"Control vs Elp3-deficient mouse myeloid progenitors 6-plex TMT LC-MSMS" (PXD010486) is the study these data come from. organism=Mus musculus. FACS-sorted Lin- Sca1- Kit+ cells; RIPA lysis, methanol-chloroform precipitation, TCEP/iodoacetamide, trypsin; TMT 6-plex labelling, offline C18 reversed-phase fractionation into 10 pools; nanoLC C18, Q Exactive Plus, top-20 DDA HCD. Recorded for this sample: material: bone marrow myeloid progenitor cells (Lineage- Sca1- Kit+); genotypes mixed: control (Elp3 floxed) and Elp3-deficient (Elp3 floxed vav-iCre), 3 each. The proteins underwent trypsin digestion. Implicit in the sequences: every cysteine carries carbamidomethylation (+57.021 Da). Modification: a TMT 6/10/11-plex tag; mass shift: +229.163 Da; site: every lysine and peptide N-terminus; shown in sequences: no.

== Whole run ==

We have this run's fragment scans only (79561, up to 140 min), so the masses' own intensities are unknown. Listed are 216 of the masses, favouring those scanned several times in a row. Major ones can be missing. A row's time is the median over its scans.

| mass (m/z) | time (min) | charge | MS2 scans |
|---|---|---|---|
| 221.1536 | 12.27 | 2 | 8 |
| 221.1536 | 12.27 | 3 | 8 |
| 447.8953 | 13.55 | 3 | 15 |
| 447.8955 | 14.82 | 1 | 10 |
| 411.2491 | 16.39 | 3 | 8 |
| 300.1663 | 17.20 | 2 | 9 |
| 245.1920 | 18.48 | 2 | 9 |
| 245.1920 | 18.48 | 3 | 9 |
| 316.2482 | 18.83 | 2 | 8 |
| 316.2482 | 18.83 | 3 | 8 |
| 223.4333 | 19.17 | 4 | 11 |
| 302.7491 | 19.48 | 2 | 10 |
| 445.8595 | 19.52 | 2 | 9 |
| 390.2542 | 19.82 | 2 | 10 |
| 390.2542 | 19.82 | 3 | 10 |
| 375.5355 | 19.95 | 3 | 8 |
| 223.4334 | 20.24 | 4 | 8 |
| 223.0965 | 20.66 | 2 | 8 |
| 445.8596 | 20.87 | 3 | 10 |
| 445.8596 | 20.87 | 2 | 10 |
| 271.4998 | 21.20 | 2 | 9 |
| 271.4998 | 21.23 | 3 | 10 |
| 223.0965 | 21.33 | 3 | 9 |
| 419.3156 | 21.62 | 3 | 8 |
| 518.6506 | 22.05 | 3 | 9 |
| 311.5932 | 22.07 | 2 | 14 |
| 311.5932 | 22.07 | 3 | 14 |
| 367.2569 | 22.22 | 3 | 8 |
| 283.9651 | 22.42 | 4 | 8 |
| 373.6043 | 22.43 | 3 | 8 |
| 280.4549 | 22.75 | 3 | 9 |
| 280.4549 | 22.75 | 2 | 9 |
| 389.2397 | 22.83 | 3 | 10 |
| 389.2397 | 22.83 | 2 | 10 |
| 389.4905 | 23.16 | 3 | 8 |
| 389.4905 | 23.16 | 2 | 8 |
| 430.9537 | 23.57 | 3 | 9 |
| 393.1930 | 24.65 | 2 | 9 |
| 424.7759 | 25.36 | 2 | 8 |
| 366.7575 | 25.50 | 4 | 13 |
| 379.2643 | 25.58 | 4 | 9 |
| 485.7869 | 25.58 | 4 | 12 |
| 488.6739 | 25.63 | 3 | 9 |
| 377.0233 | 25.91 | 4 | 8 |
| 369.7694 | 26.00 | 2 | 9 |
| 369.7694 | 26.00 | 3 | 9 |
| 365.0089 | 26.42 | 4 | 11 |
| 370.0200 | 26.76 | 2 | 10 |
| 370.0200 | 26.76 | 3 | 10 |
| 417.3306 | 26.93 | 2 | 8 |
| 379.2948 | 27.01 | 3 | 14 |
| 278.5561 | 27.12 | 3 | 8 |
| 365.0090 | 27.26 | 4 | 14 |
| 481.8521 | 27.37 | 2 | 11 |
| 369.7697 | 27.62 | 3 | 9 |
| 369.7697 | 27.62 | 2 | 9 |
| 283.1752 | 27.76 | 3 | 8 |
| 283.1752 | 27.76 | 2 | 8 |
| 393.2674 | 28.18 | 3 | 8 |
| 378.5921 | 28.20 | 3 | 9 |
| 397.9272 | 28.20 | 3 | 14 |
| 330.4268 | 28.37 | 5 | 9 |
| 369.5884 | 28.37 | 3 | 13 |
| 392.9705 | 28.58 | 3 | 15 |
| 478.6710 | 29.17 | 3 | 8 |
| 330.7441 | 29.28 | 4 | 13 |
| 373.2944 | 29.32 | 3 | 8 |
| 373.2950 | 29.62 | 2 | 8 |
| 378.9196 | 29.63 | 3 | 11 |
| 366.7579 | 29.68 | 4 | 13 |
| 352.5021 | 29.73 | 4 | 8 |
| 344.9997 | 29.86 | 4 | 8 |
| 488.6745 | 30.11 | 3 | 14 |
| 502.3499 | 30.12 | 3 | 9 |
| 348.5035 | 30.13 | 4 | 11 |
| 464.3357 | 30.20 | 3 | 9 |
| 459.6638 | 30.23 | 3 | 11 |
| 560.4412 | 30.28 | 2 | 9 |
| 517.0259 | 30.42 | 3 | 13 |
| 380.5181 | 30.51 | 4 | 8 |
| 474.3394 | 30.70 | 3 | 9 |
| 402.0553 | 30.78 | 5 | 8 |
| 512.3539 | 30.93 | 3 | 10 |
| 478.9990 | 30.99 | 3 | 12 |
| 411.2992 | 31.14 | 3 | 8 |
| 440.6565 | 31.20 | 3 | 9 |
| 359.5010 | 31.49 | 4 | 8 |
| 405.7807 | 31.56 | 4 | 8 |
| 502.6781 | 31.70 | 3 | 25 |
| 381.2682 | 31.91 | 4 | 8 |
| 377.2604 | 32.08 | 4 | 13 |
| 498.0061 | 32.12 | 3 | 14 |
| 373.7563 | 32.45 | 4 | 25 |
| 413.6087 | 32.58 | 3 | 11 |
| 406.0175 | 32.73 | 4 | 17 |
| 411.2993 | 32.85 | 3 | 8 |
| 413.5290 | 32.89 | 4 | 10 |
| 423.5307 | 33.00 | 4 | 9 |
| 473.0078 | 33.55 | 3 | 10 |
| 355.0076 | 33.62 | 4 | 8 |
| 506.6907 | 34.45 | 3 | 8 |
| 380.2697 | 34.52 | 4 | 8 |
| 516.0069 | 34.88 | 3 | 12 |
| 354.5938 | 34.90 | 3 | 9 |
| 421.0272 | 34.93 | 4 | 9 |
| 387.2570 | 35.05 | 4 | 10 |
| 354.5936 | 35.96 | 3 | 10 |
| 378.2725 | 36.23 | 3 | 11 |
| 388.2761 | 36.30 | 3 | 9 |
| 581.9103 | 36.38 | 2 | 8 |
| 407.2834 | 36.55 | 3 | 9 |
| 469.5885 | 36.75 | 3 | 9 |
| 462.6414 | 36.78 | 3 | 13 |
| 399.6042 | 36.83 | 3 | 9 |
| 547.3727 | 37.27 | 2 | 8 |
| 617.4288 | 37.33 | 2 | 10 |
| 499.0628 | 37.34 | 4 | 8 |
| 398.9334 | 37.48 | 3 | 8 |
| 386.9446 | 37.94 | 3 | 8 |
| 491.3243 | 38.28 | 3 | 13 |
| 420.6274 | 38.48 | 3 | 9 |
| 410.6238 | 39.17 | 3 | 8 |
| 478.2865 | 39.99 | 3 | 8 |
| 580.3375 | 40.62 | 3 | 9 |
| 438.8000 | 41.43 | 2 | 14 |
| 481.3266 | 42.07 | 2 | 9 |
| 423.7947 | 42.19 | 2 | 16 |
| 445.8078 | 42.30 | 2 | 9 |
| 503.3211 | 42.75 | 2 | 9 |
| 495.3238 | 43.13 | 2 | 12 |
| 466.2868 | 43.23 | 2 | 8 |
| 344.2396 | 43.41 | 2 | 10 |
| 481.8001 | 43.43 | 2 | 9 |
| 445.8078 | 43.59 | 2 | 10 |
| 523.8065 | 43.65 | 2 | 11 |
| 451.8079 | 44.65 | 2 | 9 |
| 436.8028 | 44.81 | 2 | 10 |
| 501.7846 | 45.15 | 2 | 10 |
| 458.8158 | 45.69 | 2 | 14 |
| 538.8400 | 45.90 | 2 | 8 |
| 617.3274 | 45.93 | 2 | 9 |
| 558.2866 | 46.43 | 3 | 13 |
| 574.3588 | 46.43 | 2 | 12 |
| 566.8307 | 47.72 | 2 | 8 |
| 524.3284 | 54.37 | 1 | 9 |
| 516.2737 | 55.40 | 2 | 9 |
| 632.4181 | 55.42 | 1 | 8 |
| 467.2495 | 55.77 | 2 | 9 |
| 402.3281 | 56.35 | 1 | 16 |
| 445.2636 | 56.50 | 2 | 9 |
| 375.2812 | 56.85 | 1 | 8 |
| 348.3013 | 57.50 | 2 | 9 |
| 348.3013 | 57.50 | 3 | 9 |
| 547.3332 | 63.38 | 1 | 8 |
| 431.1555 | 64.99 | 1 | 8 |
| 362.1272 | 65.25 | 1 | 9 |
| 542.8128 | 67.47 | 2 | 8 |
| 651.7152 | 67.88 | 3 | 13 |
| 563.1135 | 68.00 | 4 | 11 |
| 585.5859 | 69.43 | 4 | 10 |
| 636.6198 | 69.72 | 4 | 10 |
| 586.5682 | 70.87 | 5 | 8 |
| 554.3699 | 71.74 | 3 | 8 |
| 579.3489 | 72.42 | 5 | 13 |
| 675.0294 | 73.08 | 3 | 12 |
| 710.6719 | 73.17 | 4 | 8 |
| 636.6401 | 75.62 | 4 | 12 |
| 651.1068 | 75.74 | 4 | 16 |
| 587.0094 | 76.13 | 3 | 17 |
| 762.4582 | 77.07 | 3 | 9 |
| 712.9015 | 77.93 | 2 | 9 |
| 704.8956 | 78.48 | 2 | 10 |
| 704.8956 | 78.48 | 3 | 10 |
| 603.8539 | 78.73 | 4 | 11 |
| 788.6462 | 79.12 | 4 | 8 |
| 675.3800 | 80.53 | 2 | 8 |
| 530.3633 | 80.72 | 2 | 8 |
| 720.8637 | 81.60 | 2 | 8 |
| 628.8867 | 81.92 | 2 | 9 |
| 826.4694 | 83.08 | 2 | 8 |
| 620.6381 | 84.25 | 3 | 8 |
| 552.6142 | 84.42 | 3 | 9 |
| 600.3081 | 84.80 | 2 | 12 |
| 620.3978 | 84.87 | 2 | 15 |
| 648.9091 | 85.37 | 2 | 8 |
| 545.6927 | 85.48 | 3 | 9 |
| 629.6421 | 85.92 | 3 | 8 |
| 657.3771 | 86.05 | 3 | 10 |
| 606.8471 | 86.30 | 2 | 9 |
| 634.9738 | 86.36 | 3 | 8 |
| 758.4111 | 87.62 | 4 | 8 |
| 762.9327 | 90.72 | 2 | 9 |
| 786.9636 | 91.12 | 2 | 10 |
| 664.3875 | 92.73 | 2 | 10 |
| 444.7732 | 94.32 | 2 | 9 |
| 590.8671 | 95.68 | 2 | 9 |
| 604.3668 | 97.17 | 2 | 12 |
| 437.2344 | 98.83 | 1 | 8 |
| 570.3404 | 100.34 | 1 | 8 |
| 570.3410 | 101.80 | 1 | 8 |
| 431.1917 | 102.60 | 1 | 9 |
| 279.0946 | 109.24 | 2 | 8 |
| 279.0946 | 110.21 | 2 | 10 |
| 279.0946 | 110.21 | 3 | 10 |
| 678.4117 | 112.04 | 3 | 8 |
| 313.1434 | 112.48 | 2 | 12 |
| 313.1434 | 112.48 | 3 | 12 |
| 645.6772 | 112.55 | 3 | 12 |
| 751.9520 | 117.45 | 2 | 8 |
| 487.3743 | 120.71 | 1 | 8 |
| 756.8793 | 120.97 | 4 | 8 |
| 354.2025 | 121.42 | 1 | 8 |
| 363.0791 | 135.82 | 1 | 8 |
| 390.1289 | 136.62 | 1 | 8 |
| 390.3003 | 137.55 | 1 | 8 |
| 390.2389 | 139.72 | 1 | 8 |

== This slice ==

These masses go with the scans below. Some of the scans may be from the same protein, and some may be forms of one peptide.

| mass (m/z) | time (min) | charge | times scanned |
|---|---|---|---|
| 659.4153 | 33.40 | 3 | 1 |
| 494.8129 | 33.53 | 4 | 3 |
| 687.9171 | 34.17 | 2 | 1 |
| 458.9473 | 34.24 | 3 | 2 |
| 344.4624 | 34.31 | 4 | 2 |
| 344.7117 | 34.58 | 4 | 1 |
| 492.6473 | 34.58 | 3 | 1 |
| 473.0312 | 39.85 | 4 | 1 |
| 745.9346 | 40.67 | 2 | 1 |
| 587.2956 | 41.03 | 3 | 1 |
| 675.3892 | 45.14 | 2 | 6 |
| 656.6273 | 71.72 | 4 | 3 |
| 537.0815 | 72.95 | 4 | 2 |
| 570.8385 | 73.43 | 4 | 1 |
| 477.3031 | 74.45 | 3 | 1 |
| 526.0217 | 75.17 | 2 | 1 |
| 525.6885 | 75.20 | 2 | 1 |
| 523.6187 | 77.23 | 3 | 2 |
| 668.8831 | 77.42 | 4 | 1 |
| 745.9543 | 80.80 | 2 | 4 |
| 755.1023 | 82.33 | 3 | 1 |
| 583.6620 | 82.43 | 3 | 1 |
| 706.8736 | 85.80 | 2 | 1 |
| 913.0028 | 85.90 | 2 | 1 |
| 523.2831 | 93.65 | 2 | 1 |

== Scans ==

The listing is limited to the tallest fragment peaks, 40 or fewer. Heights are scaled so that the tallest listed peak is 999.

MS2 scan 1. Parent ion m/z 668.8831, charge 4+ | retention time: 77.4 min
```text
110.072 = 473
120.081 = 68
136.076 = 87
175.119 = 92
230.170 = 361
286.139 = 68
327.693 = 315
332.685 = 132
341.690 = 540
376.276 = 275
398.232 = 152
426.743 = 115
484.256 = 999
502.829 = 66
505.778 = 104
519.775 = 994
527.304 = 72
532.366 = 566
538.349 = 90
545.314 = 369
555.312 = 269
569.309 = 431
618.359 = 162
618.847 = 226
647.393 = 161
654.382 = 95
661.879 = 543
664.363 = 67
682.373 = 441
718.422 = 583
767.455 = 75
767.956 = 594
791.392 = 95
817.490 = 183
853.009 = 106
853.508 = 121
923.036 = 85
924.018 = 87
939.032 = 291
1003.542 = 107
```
Fragment matches: 484.256 b7++, 519.775 b8++, 767.956 y10++, 718.422 y9++, 532.366 y3, 661.879 y8++, 341.690 b4++, 110.072 H immonium, 682.373 b4, 569.309 b9++, 545.314 b3, 230.170 cleaved tag, 939.032 y14++, 376.276 y1, 618.847 b10++, 817.490 y11++, 618.359 y7++, 647.393 y4, 398.232 b5++, 332.685 b4-H2O++, 853.508 y12++ M+1, 426.743 b6++, 853.009 y12++, 654.382 a4, 538.349 y6++, 527.304 b3-H2O, 286.139 int. IGD, 502.829 y5++
Match: DLSHIGDAVVISCAKN(deam)GVK with an M+1 precursor
Reliability: 90%
From: Proliferating cell nuclear antigen (Pcna, P17918)

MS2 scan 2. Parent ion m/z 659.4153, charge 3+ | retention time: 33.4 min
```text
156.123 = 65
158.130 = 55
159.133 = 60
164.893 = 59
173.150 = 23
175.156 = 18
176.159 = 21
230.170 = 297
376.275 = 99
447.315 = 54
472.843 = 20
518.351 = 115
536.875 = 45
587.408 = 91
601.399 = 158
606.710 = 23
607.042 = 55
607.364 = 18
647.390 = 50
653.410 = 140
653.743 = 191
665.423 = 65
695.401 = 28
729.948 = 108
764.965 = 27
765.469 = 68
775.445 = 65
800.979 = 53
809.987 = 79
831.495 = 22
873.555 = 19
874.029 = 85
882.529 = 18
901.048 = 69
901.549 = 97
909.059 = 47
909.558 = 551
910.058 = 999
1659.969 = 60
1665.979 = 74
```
Fragment matches: 230.170 cleaved tag, 653.743 parent-NH3+++, 601.399 b4++, 653.410 parent-H2O+++, 518.351 y3, 729.948 b6++, 376.275 y1, 765.469 b7++, 665.423 b5++, 775.445 y5, 447.315 y2, 800.979 b8++, 647.390 y4, 536.875 b3++, 695.401 y8++, 472.843 b2++
Match: KKQEQEAAK
Reliability: 99%
From: Cysteine--tRNA ligase, cytoplasmic (Cars1, Q9ER72)

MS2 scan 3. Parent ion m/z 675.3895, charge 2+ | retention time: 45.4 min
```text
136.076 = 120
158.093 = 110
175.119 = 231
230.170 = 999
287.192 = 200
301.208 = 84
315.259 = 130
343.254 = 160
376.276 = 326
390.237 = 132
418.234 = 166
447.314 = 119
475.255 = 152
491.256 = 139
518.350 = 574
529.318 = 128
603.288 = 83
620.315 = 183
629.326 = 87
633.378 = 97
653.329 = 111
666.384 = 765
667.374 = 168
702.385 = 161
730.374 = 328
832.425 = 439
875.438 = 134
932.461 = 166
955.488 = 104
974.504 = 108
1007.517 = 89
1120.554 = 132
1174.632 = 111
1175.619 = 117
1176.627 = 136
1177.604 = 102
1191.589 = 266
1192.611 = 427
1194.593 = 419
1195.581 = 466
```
Fragment matches: 230.170 cleaved tag, 666.384 parent-H2O++, 518.350 y3, 832.425 b6, 376.276 y1, 343.254 b1, 315.259 a1, 529.318 b3, 447.314 y2, 974.504 b8, 633.378 y4, 1007.517 y8
Match: LGESTN(deam)AAK
Reliability: 99%
From: Sideroflexin-1 (Sfxn1, Q99JR1)

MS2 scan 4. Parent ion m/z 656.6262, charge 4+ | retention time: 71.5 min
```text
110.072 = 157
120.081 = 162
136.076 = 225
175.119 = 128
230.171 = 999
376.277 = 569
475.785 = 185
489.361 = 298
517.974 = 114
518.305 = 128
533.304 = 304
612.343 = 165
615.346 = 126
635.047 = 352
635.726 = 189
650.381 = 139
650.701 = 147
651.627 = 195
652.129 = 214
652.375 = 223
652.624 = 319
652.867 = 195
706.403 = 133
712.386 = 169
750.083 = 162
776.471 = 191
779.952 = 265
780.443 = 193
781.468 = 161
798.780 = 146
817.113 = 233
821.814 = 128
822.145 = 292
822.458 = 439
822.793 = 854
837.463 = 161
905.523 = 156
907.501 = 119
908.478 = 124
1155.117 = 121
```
Fragment matches: 230.171 cleaved tag, 376.277 y1, 652.624 parent-NH3++++ M+1, 533.304 b5++, 489.361 y2, 779.952 y8++, 136.076 Y immonium, 652.375 parent-NH3++++, 652.129 parent-H2O++++, 475.785 b4++, 712.386 b11+++, 750.083 b12+++, 120.081 F immonium, 781.468 y4, 837.463 y9++, 518.305 b7+++ M+1, 517.974 b7+++
Match: FTKDDKEYQEYLK
Reliability: 98%
From: RNA guanine-N7 methyltransferase activating subunit (Ramac, Q9CQY2)

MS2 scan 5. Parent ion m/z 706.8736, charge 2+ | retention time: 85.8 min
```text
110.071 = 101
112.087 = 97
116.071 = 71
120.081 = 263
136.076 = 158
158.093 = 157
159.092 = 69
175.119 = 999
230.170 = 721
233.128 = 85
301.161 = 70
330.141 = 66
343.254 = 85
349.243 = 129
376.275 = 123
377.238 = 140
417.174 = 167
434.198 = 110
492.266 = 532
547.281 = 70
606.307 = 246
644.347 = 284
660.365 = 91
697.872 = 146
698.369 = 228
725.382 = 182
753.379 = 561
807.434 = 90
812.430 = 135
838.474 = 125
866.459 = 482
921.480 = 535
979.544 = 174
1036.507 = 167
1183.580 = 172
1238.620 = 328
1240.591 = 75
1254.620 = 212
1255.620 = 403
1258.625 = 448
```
Fragment matches: 175.119 y1, 230.170 cleaved tag, 753.379 b4, 921.480 y8, 492.266 b2, 866.459 b5, 1238.620 b9, 120.081 F immonium, 606.307 b3, 698.369 parent-H2O++ M+1, 725.382 a4, 979.544 b6, 1036.507 y9, 417.174 y4-NH3, 158.093 y1-NH3, 697.872 parent-H2O++, 377.238 b1, 349.243 a1, 434.198 y4, 112.087 R-NH3 immonium, 660.365 y6, 807.434 y7, 547.281 y5, 330.141 y3-NH3
Match: FDNFIISGDR
Reliability: 99%
From: Calnexin (Canx, P35564)

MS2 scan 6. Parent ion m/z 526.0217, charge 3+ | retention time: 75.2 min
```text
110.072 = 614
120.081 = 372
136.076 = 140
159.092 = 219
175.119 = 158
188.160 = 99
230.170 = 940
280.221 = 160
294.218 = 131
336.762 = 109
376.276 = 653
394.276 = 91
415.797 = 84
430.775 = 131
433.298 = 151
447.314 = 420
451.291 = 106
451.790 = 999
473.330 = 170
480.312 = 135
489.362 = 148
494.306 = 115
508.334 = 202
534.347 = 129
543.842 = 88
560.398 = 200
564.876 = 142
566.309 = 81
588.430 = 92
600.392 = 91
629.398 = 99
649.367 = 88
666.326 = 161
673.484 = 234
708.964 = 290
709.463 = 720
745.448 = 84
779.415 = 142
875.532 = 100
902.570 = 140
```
Fragment matches: 451.790 b4++, 230.170 cleaved tag, 376.276 y1, 447.314 y2, 673.484 y4, 508.334 b5++, 560.398 y3, 564.876 b6++, 902.570 b4, 294.218 b1++, 875.532 y6, 394.276 b3++, 600.392 b7++
Match: KISDILAK with an M+1 precursor
Reliability: 99%
From: Protein CMSS1 (Cmss1, Q9CZT6)

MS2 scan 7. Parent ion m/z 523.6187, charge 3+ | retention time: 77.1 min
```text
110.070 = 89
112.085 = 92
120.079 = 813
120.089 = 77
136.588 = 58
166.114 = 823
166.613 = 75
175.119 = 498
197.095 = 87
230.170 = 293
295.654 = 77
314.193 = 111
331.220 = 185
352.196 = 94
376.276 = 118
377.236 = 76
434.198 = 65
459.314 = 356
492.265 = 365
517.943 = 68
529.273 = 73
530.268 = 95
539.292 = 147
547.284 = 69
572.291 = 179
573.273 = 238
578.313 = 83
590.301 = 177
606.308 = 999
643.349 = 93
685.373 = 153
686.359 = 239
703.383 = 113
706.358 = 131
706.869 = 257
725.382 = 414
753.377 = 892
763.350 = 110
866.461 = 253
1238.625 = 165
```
Relative to scan 5, this peptide measures about 156.10 Da heavier. The peaks in common include that scan's b1, b2, b3, b4, b5, b9 and y1. Shifted by that mass: scan 5's y4 to 590.301 (y5 here), y5 to 703.383 (y6 here).
Fragment matches: 606.308 b3, 753.377 b4, 166.114 y2++, 120.079 F immonium, 175.119 y1, 725.382 a4, 492.265 b2, 230.170 cleaved tag, 866.461 b5, 686.359 y6-NH3, 573.273 y5-NH3, 331.220 y2, 572.291 y5-H2O, 590.301 y5, 1238.625 b9, 685.373 y6-H2O, 539.292 y9++, 703.383 y6, 314.193 y2-NH3, 352.196 y6++, 112.085 R-NH3 immonium, 578.313 a3, 295.654 y5++, 377.236 b1, 517.943 parent-NH3+++
Match: FDNFIISGDRR
Reliability: 99%
From: Calnexin (Canx, P35564)

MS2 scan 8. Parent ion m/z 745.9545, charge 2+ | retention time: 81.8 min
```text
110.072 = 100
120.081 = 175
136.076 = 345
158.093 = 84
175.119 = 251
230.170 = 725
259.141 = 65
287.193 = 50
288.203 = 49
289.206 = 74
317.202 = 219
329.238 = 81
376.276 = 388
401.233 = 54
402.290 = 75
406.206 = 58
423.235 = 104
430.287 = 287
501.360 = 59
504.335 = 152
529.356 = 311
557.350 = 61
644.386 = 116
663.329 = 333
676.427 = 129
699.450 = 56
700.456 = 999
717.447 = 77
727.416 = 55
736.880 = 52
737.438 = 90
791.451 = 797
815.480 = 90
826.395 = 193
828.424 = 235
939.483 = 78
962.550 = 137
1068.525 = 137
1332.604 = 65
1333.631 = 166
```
Fragment matches: 700.456 y4, 791.451 b5, 230.170 cleaved tag, 376.276 y1, 529.356 b3, 430.287 b2, 317.202 b1, 120.081 F immonium, 504.335 y2, 962.550 y6, 676.427 b4, 815.480 y5, 737.438 parent-NH3++, 402.290 a2, 289.206 a1, 501.360 a3
Match: SLVFDPVQK
Reliability: 99%
From: Metastasis-associated protein MTA2 (Mta2, Q9R190)

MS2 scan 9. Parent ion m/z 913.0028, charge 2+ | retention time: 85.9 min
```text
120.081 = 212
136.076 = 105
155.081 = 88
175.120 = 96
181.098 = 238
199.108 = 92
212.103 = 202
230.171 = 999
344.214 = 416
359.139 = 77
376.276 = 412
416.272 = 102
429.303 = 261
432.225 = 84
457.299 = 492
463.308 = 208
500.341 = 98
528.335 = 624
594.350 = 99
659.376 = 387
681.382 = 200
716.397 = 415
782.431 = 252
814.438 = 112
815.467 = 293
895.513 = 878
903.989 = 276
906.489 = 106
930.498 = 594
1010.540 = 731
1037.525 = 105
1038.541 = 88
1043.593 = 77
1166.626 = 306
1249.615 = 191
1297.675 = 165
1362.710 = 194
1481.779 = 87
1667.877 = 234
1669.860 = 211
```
Fragment matches: 230.171 cleaved tag, 895.513 y6, 1010.540 y7, 528.335 b3, 930.498 b7, 457.299 b2, 344.214 b1, 716.397 b5, 376.276 y1, 659.376 b4, 1166.626 y9, 815.467 b6, 903.989 parent-H2O++, 429.303 a2, 782.431 y5, 463.308 y2, 681.382 y4, 1362.710 b11, 1297.675 y10, 594.350 y3, 500.341 a3, 1481.779 y12
Match: NLAMGVN(deam)LTSMSK
Reliability: 99%
From: Proliferating cell nuclear antigen (Pcna, P17918)

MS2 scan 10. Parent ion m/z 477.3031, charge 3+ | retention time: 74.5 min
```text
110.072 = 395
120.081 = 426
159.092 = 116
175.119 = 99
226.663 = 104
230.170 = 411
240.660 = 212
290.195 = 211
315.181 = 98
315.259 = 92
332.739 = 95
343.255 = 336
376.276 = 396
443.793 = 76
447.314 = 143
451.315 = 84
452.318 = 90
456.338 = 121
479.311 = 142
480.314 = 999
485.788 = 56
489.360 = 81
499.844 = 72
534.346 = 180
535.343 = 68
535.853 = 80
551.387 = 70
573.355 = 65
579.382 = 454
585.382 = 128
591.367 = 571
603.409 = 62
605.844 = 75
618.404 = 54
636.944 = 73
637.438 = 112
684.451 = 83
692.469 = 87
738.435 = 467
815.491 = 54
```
Fragment matches: 480.314 b2, 591.367 y4, 738.435 y5, 579.382 b3, 120.081 F immonium, 230.170 cleaved tag, 376.276 y1, 110.072 H immonium, 343.255 b1, 240.660 b2++, 290.195 b3++, 534.346 y3, 315.259 a1, 452.318 a2, 692.469 b4, 551.387 a3, 573.355 y4-H2O
Match: LHVIFGGTK
Reliability: 99%
From: Endoplasmic reticulum transmembrane helix translocase (Atp13a1, Q9EPE9)

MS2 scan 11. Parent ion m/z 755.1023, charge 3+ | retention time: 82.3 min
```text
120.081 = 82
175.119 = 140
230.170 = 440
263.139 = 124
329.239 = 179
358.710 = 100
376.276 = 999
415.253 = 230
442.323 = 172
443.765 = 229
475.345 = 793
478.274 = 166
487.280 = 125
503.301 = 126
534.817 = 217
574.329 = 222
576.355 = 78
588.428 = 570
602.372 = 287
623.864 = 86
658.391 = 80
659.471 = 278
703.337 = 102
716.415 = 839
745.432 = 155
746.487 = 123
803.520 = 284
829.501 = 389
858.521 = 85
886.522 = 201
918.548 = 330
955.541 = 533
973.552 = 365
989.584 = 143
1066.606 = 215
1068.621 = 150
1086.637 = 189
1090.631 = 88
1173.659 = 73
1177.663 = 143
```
Fragment matches: 376.276 y1, 716.415 b5, 475.345 y2, 588.428 y3, 955.541 b8-H2O, 230.170 cleaved tag, 829.501 b6, 973.552 b8, 918.548 y7, 602.372 b4, 803.520 y6, 659.471 y4, 886.522 b7, 1086.637 b9, 1068.621 b9-H2O, 1177.663 y10, 989.584 y8, 503.301 b3, 1090.631 y9, 858.521 a7, 1173.659 b10
Match: ATTVNIGSISTADGSALVK
Reliability: 99%
From: Exosome complex component RRP43 (Exosc8, Q9D753)

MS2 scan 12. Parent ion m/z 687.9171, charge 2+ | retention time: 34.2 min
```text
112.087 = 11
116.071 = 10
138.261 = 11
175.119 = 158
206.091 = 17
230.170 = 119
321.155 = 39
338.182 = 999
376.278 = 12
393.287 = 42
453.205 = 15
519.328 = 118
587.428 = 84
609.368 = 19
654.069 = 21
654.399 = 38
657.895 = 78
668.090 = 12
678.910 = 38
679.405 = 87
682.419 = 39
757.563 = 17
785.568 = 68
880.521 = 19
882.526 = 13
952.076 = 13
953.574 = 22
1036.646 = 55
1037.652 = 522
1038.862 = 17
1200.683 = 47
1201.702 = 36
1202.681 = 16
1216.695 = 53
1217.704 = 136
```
Fragment matches: 338.182 y2, 1037.652 b5, 175.119 y1, 230.170 cleaved tag, 519.328 b5++, 679.405 parent-NH3++, 587.428 b1, 785.568 b3, 321.155 y2-NH3, 678.910 parent-H2O++, 757.563 a3, 453.205 y3, 112.087 R-NH3 immonium
Match: KVVHDYR
Reliability: 90%
From: Sideroflexin-1 (Sfxn1, Q99JR1)

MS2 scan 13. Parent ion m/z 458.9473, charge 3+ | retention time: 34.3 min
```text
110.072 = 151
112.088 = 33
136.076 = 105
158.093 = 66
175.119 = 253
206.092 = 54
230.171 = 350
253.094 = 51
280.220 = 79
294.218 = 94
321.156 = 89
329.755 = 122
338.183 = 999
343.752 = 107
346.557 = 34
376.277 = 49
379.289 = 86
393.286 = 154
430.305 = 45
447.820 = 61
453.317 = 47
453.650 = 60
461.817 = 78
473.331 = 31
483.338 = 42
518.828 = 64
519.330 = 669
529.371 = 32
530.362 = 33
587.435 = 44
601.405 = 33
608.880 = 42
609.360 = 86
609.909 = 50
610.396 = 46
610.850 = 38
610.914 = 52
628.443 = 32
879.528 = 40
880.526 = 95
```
The same neutral mass as scan 12, at another charge and at about the same time. Recurring here: scan 12's b5++, y1 and y2.
Fragment matches: 338.183 y2, 519.330 b5++, 230.171 cleaved tag, 175.119 y1, 393.286 b3++, 110.072 H immonium, 343.752 b2++, 136.076 Y immonium, 294.218 b1++, 321.156 y2-NH3, 461.817 b4++, 158.093 y1-NH3, 253.094 int. HD, 112.088 R-NH3 immonium
Match: KVVHDYR
Reliability: 99%
From: Sideroflexin-1 (Sfxn1, Q99JR1)

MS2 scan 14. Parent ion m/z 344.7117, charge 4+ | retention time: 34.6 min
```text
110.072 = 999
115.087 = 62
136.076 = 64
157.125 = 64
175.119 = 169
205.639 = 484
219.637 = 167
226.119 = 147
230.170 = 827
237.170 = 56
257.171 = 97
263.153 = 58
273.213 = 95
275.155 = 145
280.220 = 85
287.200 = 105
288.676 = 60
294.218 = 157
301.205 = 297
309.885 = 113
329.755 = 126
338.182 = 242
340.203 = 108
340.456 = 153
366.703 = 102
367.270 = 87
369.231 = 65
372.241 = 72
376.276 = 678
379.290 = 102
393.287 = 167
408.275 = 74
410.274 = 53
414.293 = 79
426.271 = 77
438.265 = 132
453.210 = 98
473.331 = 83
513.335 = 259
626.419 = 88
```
Fragment matches: 110.072 H immonium, 230.170 cleaved tag, 376.276 y1, 301.205 b1, 513.335 y2, 219.637 b2++, 340.456 parent-NH3++++, 226.119 int. PQ, 438.265 b2, 366.703 b5-H2O++, 257.171 y2++, 273.213 a1, 626.419 y3, 426.271 y5++, 369.231 y4-NH3++, 263.153 b3++, 410.274 a2
Match: AHSPQIHK
Reliability: 99%
From: Large ribosomal subunit protein uL30m (Mrpl30, Q9D7N6)

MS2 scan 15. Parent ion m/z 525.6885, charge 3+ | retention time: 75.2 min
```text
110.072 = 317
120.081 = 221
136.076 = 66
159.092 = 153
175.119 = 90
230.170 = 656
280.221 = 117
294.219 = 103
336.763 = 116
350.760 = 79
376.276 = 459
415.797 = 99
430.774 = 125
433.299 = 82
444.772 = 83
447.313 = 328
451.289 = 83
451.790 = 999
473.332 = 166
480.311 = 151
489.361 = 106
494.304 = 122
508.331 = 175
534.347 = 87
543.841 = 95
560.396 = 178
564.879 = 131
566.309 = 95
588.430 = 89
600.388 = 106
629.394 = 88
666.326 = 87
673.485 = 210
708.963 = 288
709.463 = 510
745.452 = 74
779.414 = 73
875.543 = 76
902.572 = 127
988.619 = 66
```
Fragment matches: 451.790 b4++, 230.170 cleaved tag, 376.276 y1, 447.313 y2, 673.485 y4, 560.396 y3, 508.331 b5++, 564.879 b6++, 902.572 b4, 600.388 b7++, 294.219 b1++, 350.760 b2++, 875.543 y6, 988.619 y7
Match: KISDILAK
Reliability: 99%
From: Protein CMSS1 (Cmss1, Q9CZT6)

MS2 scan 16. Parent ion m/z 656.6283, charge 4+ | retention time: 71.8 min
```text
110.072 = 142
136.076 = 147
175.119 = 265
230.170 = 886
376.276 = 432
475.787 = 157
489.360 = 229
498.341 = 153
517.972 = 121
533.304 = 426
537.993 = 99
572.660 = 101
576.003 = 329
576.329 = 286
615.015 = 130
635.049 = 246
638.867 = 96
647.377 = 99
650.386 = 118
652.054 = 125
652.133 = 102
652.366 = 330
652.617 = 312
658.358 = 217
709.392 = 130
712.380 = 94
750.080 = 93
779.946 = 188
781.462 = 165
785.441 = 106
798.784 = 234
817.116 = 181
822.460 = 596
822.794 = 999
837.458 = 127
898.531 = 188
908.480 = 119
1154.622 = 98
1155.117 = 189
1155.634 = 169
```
Same precursor as scan 4 and at about the same time. Recurring here: that scan's b7+++, b11+++, b12+++, y1, y2, y4, y8++ and y9++.
Fragment matches: 230.170 cleaved tag, 376.276 y1, 533.304 b5++, 652.366 parent-NH3++++, 652.617 parent-NH3++++ M+1, 489.360 y2, 779.946 y8++, 781.462 y4, 475.787 b4++, 136.076 Y immonium, 615.015 b9+++, 837.458 y9++, 517.972 b7+++, 652.133 parent-H2O++++, 712.380 b11+++, 750.080 b12+++
Match: FTKDDKEYQEYLK
Reliability: 95%
From: RNA guanine-N7 methyltransferase activating subunit (Ramac, Q9CQY2)

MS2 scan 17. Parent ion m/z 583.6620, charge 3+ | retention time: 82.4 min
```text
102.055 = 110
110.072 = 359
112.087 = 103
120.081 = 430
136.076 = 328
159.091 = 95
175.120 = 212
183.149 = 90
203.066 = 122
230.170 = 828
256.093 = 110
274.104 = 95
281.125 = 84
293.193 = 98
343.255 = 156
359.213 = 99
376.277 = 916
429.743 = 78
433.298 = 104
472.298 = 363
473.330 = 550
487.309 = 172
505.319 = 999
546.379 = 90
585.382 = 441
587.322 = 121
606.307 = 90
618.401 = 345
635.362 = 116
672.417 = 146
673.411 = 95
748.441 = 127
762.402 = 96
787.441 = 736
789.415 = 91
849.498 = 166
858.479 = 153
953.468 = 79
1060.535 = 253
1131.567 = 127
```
Fragment matches: 505.319 y2, 376.277 y1, 230.170 cleaved tag, 787.441 b5, 585.382 b3, 472.298 b2, 618.401 y3, 1060.535 b8, 487.309 y2-H2O, 858.479 b6, 672.417 b4, 1131.567 b9, 203.066 int. SN(deam), 102.055 E immonium, 256.093 int. SN(deam)A-H2O, 359.213 b1, 274.104 int. SN(deam)A
Match: ELISN(deam)ASDALEK
Reliability: 99%
From: Heat shock protein 75 kDa, mitochondrial (Trap1, Q9CQN1)

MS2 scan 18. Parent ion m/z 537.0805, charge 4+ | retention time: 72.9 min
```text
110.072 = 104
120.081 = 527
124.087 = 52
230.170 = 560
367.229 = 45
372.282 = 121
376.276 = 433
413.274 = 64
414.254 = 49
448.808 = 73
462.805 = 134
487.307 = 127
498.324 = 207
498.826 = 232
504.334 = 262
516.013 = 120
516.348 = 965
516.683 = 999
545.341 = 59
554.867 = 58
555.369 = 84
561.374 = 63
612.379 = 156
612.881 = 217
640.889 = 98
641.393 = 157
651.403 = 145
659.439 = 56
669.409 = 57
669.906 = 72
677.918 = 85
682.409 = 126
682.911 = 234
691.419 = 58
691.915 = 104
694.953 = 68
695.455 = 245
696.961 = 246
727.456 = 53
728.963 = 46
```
Fragment matches: 230.170 cleaved tag, 120.081 F immonium, 376.276 y1, 504.334 y2, 498.826 b5++ M+1, 612.881 b7++ M+1, 498.324 b5++, 612.379 b7++, 651.403 y3, 462.805 b4++, 487.307 y2-NH3, 682.409 b9-H2O++, 110.072 H immonium, 640.889 b8++, 413.274 b3++, 554.867 b6++, 691.419 b9++, 367.229 b1
Match: HKTVALDGTLFQK
Reliability: 99%
From: Structural maintenance of chromosomes protein 1A (Smc1a, Q9CU62)

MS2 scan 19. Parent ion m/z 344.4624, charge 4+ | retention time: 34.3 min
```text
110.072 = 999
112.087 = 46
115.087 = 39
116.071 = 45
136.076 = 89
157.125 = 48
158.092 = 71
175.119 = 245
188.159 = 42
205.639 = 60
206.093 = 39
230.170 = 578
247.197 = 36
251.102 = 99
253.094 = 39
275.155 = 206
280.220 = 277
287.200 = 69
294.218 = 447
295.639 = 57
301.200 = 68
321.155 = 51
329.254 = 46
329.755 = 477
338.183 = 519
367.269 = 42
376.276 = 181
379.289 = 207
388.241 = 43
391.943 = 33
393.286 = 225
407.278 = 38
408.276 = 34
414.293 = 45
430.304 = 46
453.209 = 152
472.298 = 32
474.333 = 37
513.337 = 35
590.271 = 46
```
The same neutral mass as scan 13, at another charge and at about the same time. The peaks in common include that scan's b1++, b3++, y1 and y2.
Fragment matches: 110.072 H immonium, 230.170 cleaved tag, 338.183 y2, 294.218 b1++, 175.119 y1, 393.286 b3++, 453.209 y3, 136.076 Y immonium, 158.092 y1-NH3, 295.639 y4++, 321.155 y2-NH3, 590.271 y4, 112.087 R-NH3 immonium, 253.094 int. HD
Match: KVVHDYR
Reliability: 99%
From: Sideroflexin-1 (Sfxn1, Q99JR1)

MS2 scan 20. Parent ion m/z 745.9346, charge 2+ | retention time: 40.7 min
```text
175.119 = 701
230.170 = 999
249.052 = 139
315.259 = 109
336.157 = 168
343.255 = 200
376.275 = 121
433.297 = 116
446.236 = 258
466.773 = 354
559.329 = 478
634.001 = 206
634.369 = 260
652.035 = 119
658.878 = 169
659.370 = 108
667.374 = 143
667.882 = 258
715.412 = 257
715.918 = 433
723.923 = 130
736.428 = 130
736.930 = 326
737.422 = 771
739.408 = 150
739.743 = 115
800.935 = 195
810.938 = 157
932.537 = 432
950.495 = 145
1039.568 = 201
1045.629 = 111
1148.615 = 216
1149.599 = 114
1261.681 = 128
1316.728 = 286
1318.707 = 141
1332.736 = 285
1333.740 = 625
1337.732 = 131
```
Fragment matches: 230.170 cleaved tag, 737.422 parent-NH3++, 175.119 y1, 559.329 b3, 932.537 y6, 466.773 y6++, 736.930 parent-H2O++, 446.236 y4, 1148.615 y8, 343.255 b1, 658.878 b8++, 1045.629 b5, 315.259 a1
Match: ITDKEAAER
Reliability: 85%
From: Regulation of nuclear pre-mRNA domain-containing protein 1B (Rprd1b, Q9CSU0)

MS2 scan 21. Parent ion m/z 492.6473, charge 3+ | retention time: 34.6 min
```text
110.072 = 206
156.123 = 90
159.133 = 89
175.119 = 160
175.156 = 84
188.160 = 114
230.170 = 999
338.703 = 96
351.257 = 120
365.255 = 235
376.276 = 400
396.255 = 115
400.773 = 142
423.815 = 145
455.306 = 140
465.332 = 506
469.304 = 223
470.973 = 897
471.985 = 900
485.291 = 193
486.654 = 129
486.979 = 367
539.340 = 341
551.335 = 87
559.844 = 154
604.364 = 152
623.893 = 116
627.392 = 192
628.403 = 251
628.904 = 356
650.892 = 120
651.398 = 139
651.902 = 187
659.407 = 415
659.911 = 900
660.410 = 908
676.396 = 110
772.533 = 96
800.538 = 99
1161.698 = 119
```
Fragment matches: 230.170 cleaved tag, 376.276 y1, 539.340 y2, 365.255 b3++, 469.304 b5++, 110.072 H immonium, 400.773 b4++, 676.396 y3, 800.538 b4, 338.703 y3++
Match: KAAAHYK
Reliability: 95%
From: PHD finger protein 6 (Phf6, Q9D4J7)

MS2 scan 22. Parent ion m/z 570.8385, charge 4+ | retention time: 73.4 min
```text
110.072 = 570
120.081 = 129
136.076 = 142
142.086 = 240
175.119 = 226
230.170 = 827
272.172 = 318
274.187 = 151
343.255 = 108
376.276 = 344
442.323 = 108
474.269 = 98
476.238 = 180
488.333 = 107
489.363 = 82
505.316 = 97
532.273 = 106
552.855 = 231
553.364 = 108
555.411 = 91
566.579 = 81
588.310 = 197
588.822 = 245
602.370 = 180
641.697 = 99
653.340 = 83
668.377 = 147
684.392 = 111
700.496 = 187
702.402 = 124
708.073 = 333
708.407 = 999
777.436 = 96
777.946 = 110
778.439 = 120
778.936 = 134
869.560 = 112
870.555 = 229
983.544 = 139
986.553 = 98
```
Fragment matches: 230.170 cleaved tag, 376.276 y1, 588.822 b6++, 552.855 y5++, 476.238 b2, 602.370 y9+++, 488.333 y4++, 505.316 y2, 653.340 b7++, 566.579 parent-NH3++++
Match: MDKVEDELKEK
Reliability: 99%
From: Structural maintenance of chromosomes protein 1A (Smc1a, Q9CU62)

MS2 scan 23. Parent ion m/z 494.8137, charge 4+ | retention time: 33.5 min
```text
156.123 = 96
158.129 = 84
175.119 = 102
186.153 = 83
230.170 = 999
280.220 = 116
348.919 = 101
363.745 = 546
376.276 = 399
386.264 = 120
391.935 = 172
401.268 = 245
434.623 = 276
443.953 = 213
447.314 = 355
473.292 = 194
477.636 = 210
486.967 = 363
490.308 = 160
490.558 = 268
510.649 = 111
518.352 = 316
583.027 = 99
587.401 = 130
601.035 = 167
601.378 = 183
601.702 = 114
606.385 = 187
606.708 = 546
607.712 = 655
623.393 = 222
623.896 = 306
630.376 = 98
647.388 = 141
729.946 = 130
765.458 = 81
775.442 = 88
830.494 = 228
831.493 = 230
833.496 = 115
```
The same neutral mass as scan 2, at another charge and at about the same time. Shared peaks include that scan's b6++, b7++, y1, y2, y3, y4 and y5.
Fragment matches: 230.170 cleaved tag, 376.276 y1, 486.967 b6+++, 447.314 y2, 518.352 y3, 490.558 parent-NH3++++, 401.268 b4+++, 443.953 b5+++, 490.308 parent-H2O++++, 647.388 y4, 729.946 b6++, 510.649 b7+++, 630.376 y4-NH3, 775.442 y5, 765.458 b7++
Match: KKQEQEAAK
Reliability: 99%
From: Cysteine--tRNA ligase, cytoplasmic (Cars1, Q9ER72)

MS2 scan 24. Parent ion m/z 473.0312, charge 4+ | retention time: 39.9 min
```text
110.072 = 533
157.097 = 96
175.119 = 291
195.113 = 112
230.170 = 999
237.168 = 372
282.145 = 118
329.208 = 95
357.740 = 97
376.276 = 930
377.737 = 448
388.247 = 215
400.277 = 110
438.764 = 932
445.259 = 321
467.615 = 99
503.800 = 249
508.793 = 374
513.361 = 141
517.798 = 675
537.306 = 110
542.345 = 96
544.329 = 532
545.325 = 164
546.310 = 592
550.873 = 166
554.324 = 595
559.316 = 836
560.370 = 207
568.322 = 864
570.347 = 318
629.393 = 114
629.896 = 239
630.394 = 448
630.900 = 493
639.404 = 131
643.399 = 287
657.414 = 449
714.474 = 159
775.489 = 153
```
Fragment matches: 230.170 cleaved tag, 438.764 b4++, 376.276 y1, 568.322 b7++, 559.316 b7-H2O++, 517.798 b6++, 657.414 y4, 377.737 y5++, 508.793 b6-H2O++, 237.168 y2++, 639.404 y4-H2O, 282.145 int. PPS, 195.113 int. PP, 542.345 y3-H2O, 329.208 y4++
Match: SKSDASTPPSPK
Reliability: 99%
From: Calnexin (Canx, P35564)

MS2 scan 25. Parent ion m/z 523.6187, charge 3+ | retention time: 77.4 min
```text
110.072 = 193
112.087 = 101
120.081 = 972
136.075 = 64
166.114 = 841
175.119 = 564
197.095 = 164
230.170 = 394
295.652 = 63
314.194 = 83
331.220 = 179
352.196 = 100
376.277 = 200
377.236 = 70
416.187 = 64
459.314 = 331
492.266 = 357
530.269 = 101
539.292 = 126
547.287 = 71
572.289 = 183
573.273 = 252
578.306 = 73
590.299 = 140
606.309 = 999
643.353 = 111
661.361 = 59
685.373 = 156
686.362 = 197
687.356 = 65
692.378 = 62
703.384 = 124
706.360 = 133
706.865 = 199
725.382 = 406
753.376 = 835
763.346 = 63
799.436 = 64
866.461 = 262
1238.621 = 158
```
Same precursor as scan 7 and at about the same time. Shared peaks include that scan's y1, y2, y2++, y5, y5++, y6, y6++ and y9++.
Fragment matches: 606.309 b3, 120.081 F immonium, 166.114 y2++, 753.376 b4, 175.119 y1, 725.382 a4, 230.170 cleaved tag, 492.266 b2, 866.461 b5, 573.273 y5-NH3, 686.362 y6-NH3, 572.289 y5-H2O, 331.220 y2, 1238.621 b9, 685.373 y6-H2O, 590.299 y5, 539.292 y9++, 703.384 y6, 112.087 R-NH3 immonium, 352.196 y6++, 314.194 y2-NH3, 377.236 b1, 799.436 y7-NH3, 416.187 int. SGDR, 295.652 y5++
Match: FDNFIISGDRR
Reliability: 99%
From: Calnexin (Canx, P35564)

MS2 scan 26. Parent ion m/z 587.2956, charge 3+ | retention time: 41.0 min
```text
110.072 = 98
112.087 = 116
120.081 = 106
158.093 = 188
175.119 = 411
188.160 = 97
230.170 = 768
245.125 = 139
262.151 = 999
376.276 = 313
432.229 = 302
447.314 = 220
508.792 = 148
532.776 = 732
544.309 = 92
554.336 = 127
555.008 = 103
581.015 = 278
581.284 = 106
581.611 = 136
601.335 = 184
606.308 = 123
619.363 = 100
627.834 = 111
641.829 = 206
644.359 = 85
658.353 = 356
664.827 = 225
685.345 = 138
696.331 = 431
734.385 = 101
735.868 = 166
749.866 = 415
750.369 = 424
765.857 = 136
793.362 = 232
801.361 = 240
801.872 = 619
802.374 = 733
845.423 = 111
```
Fragment matches: 262.151 y2, 230.170 cleaved tag, 532.776 b5++, 696.331 y6, 750.369 b9++ M+1, 749.866 b9++, 175.119 y1, 432.229 b2, 664.827 y9++, 641.829 b7++, 158.093 y1-NH3, 245.125 y2-NH3, 685.345 b8++, 606.308 b6++, 112.087 R-NH3 immonium, 120.081 F immonium
Match: SDCKDFASESR
Reliability: 99%
From: Heat shock protein 75 kDa, mitochondrial (Trap1, Q9CQN1)

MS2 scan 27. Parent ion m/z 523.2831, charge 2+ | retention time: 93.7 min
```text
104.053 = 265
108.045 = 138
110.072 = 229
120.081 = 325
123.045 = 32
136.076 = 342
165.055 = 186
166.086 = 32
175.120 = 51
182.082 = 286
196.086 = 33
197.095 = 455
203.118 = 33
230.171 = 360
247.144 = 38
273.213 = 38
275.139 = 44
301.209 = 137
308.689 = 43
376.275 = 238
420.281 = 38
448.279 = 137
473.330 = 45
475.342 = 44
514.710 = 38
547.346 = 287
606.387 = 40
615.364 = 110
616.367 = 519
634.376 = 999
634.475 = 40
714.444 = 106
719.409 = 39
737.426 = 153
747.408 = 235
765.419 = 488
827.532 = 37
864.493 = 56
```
Fragment matches: 634.376 b4, 616.367 b4-H2O, 765.419 b5, 230.171 cleaved tag, 136.076 Y immonium, 120.081 F immonium, 547.346 b3, 182.082 y1, 104.053 M immonium, 747.408 b5-H2O, 737.426 a5, 448.279 b2, 301.209 b1, 864.493 b6, 606.387 a4, 273.213 a1, 247.144 int. FV, 420.281 a2
Match: AFVSMVY
Reliability: 99%
From: Structural maintenance of chromosomes protein 1A (Smc1a, Q9CU62)

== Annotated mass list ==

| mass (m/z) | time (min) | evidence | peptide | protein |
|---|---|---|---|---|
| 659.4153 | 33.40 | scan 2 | KKQEQEAAK | Cars1 |
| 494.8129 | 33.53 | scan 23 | KKQEQEAAK | Cars1 |
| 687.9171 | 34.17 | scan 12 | KVVHDYR | Sfxn1 |
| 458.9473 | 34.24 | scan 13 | KVVHDYR | Sfxn1 |
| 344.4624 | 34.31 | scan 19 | KVVHDYR | Sfxn1 |
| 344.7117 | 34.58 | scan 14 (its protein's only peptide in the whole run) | AHSPQIHK | Mrpl30 (rests on one peptide) |
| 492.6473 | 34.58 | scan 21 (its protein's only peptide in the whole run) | KAAAHYK | Phf6 (rests on one peptide) |
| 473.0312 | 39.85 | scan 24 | SKSDASTPPSPK | Canx |
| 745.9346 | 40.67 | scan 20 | ITDKEAAER | Rprd1b |
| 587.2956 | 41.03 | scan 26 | SDCKDFASESR | Trap1 |
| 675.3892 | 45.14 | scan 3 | LGESTN(deam)AAK | Sfxn1 |
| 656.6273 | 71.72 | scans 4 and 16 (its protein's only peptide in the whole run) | FTKDDKEYQEYLK | Ramac (rests on one peptide) |
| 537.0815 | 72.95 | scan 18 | HKTVALDGTLFQK | Smc1a |
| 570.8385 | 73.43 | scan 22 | MDKVEDELKEK | Smc1a |
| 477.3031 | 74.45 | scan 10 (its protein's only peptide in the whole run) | LHVIFGGTK | Atp13a1 (rests on one peptide) |
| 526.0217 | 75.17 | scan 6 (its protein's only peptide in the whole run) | KISDILAK with an M+1 precursor | Cmss1 (rests on one peptide) |
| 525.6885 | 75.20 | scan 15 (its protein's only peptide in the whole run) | KISDILAK | Cmss1 (rests on one peptide) |
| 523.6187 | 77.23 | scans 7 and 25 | FDNFIISGDRR | Canx |
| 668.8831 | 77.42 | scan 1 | DLSHIGDAVVISCAKN(deam)GVK with an M+1 precursor | Pcna |
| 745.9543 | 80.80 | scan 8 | SLVFDPVQK | Mta2 |
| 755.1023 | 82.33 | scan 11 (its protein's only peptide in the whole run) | ATTVNIGSISTADGSALVK | Exosc8 (rests on one peptide) |
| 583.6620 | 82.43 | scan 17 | ELISN(deam)ASDALEK | Trap1 |
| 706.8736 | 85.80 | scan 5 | FDNFIISGDR | Canx |
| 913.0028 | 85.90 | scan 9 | NLAMGVN(deam)LTSMSK | Pcna |
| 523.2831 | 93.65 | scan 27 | AFVSMVY | Smc1a |

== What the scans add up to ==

- Scans 1 and 9: 2 peptides of Proliferating cell nuclear antigen (Pcna, P17918). These scans cover residues 65-77 and 150-168 of its 261 residues.
- Scans 3, 12, 13 and 19: 2 peptides of Sideroflexin-1 (Sfxn1, Q99JR1). These scans cover residues 49-55 and 215-223 of its 322 residues.
- Scans 5, 7, 24 and 25: 3 peptides of Calnexin (Canx, P35564). These scans cover residues 47-58 and 436-446 of its 591 residues.
- Scans 17 and 26: 2 peptides of Heat shock protein 75 kDa, mitochondrial (Trap1, Q9CQN1). These scans cover residues 117-128 and 261-271 of its 706 residues.
- Scans 18, 22 and 27: 3 peptides of Structural maintenance of chromosomes protein 1A (Smc1a, Q9CU62). These scans cover residues 78-84, 256-266 and 636-648 of its 1233 residues.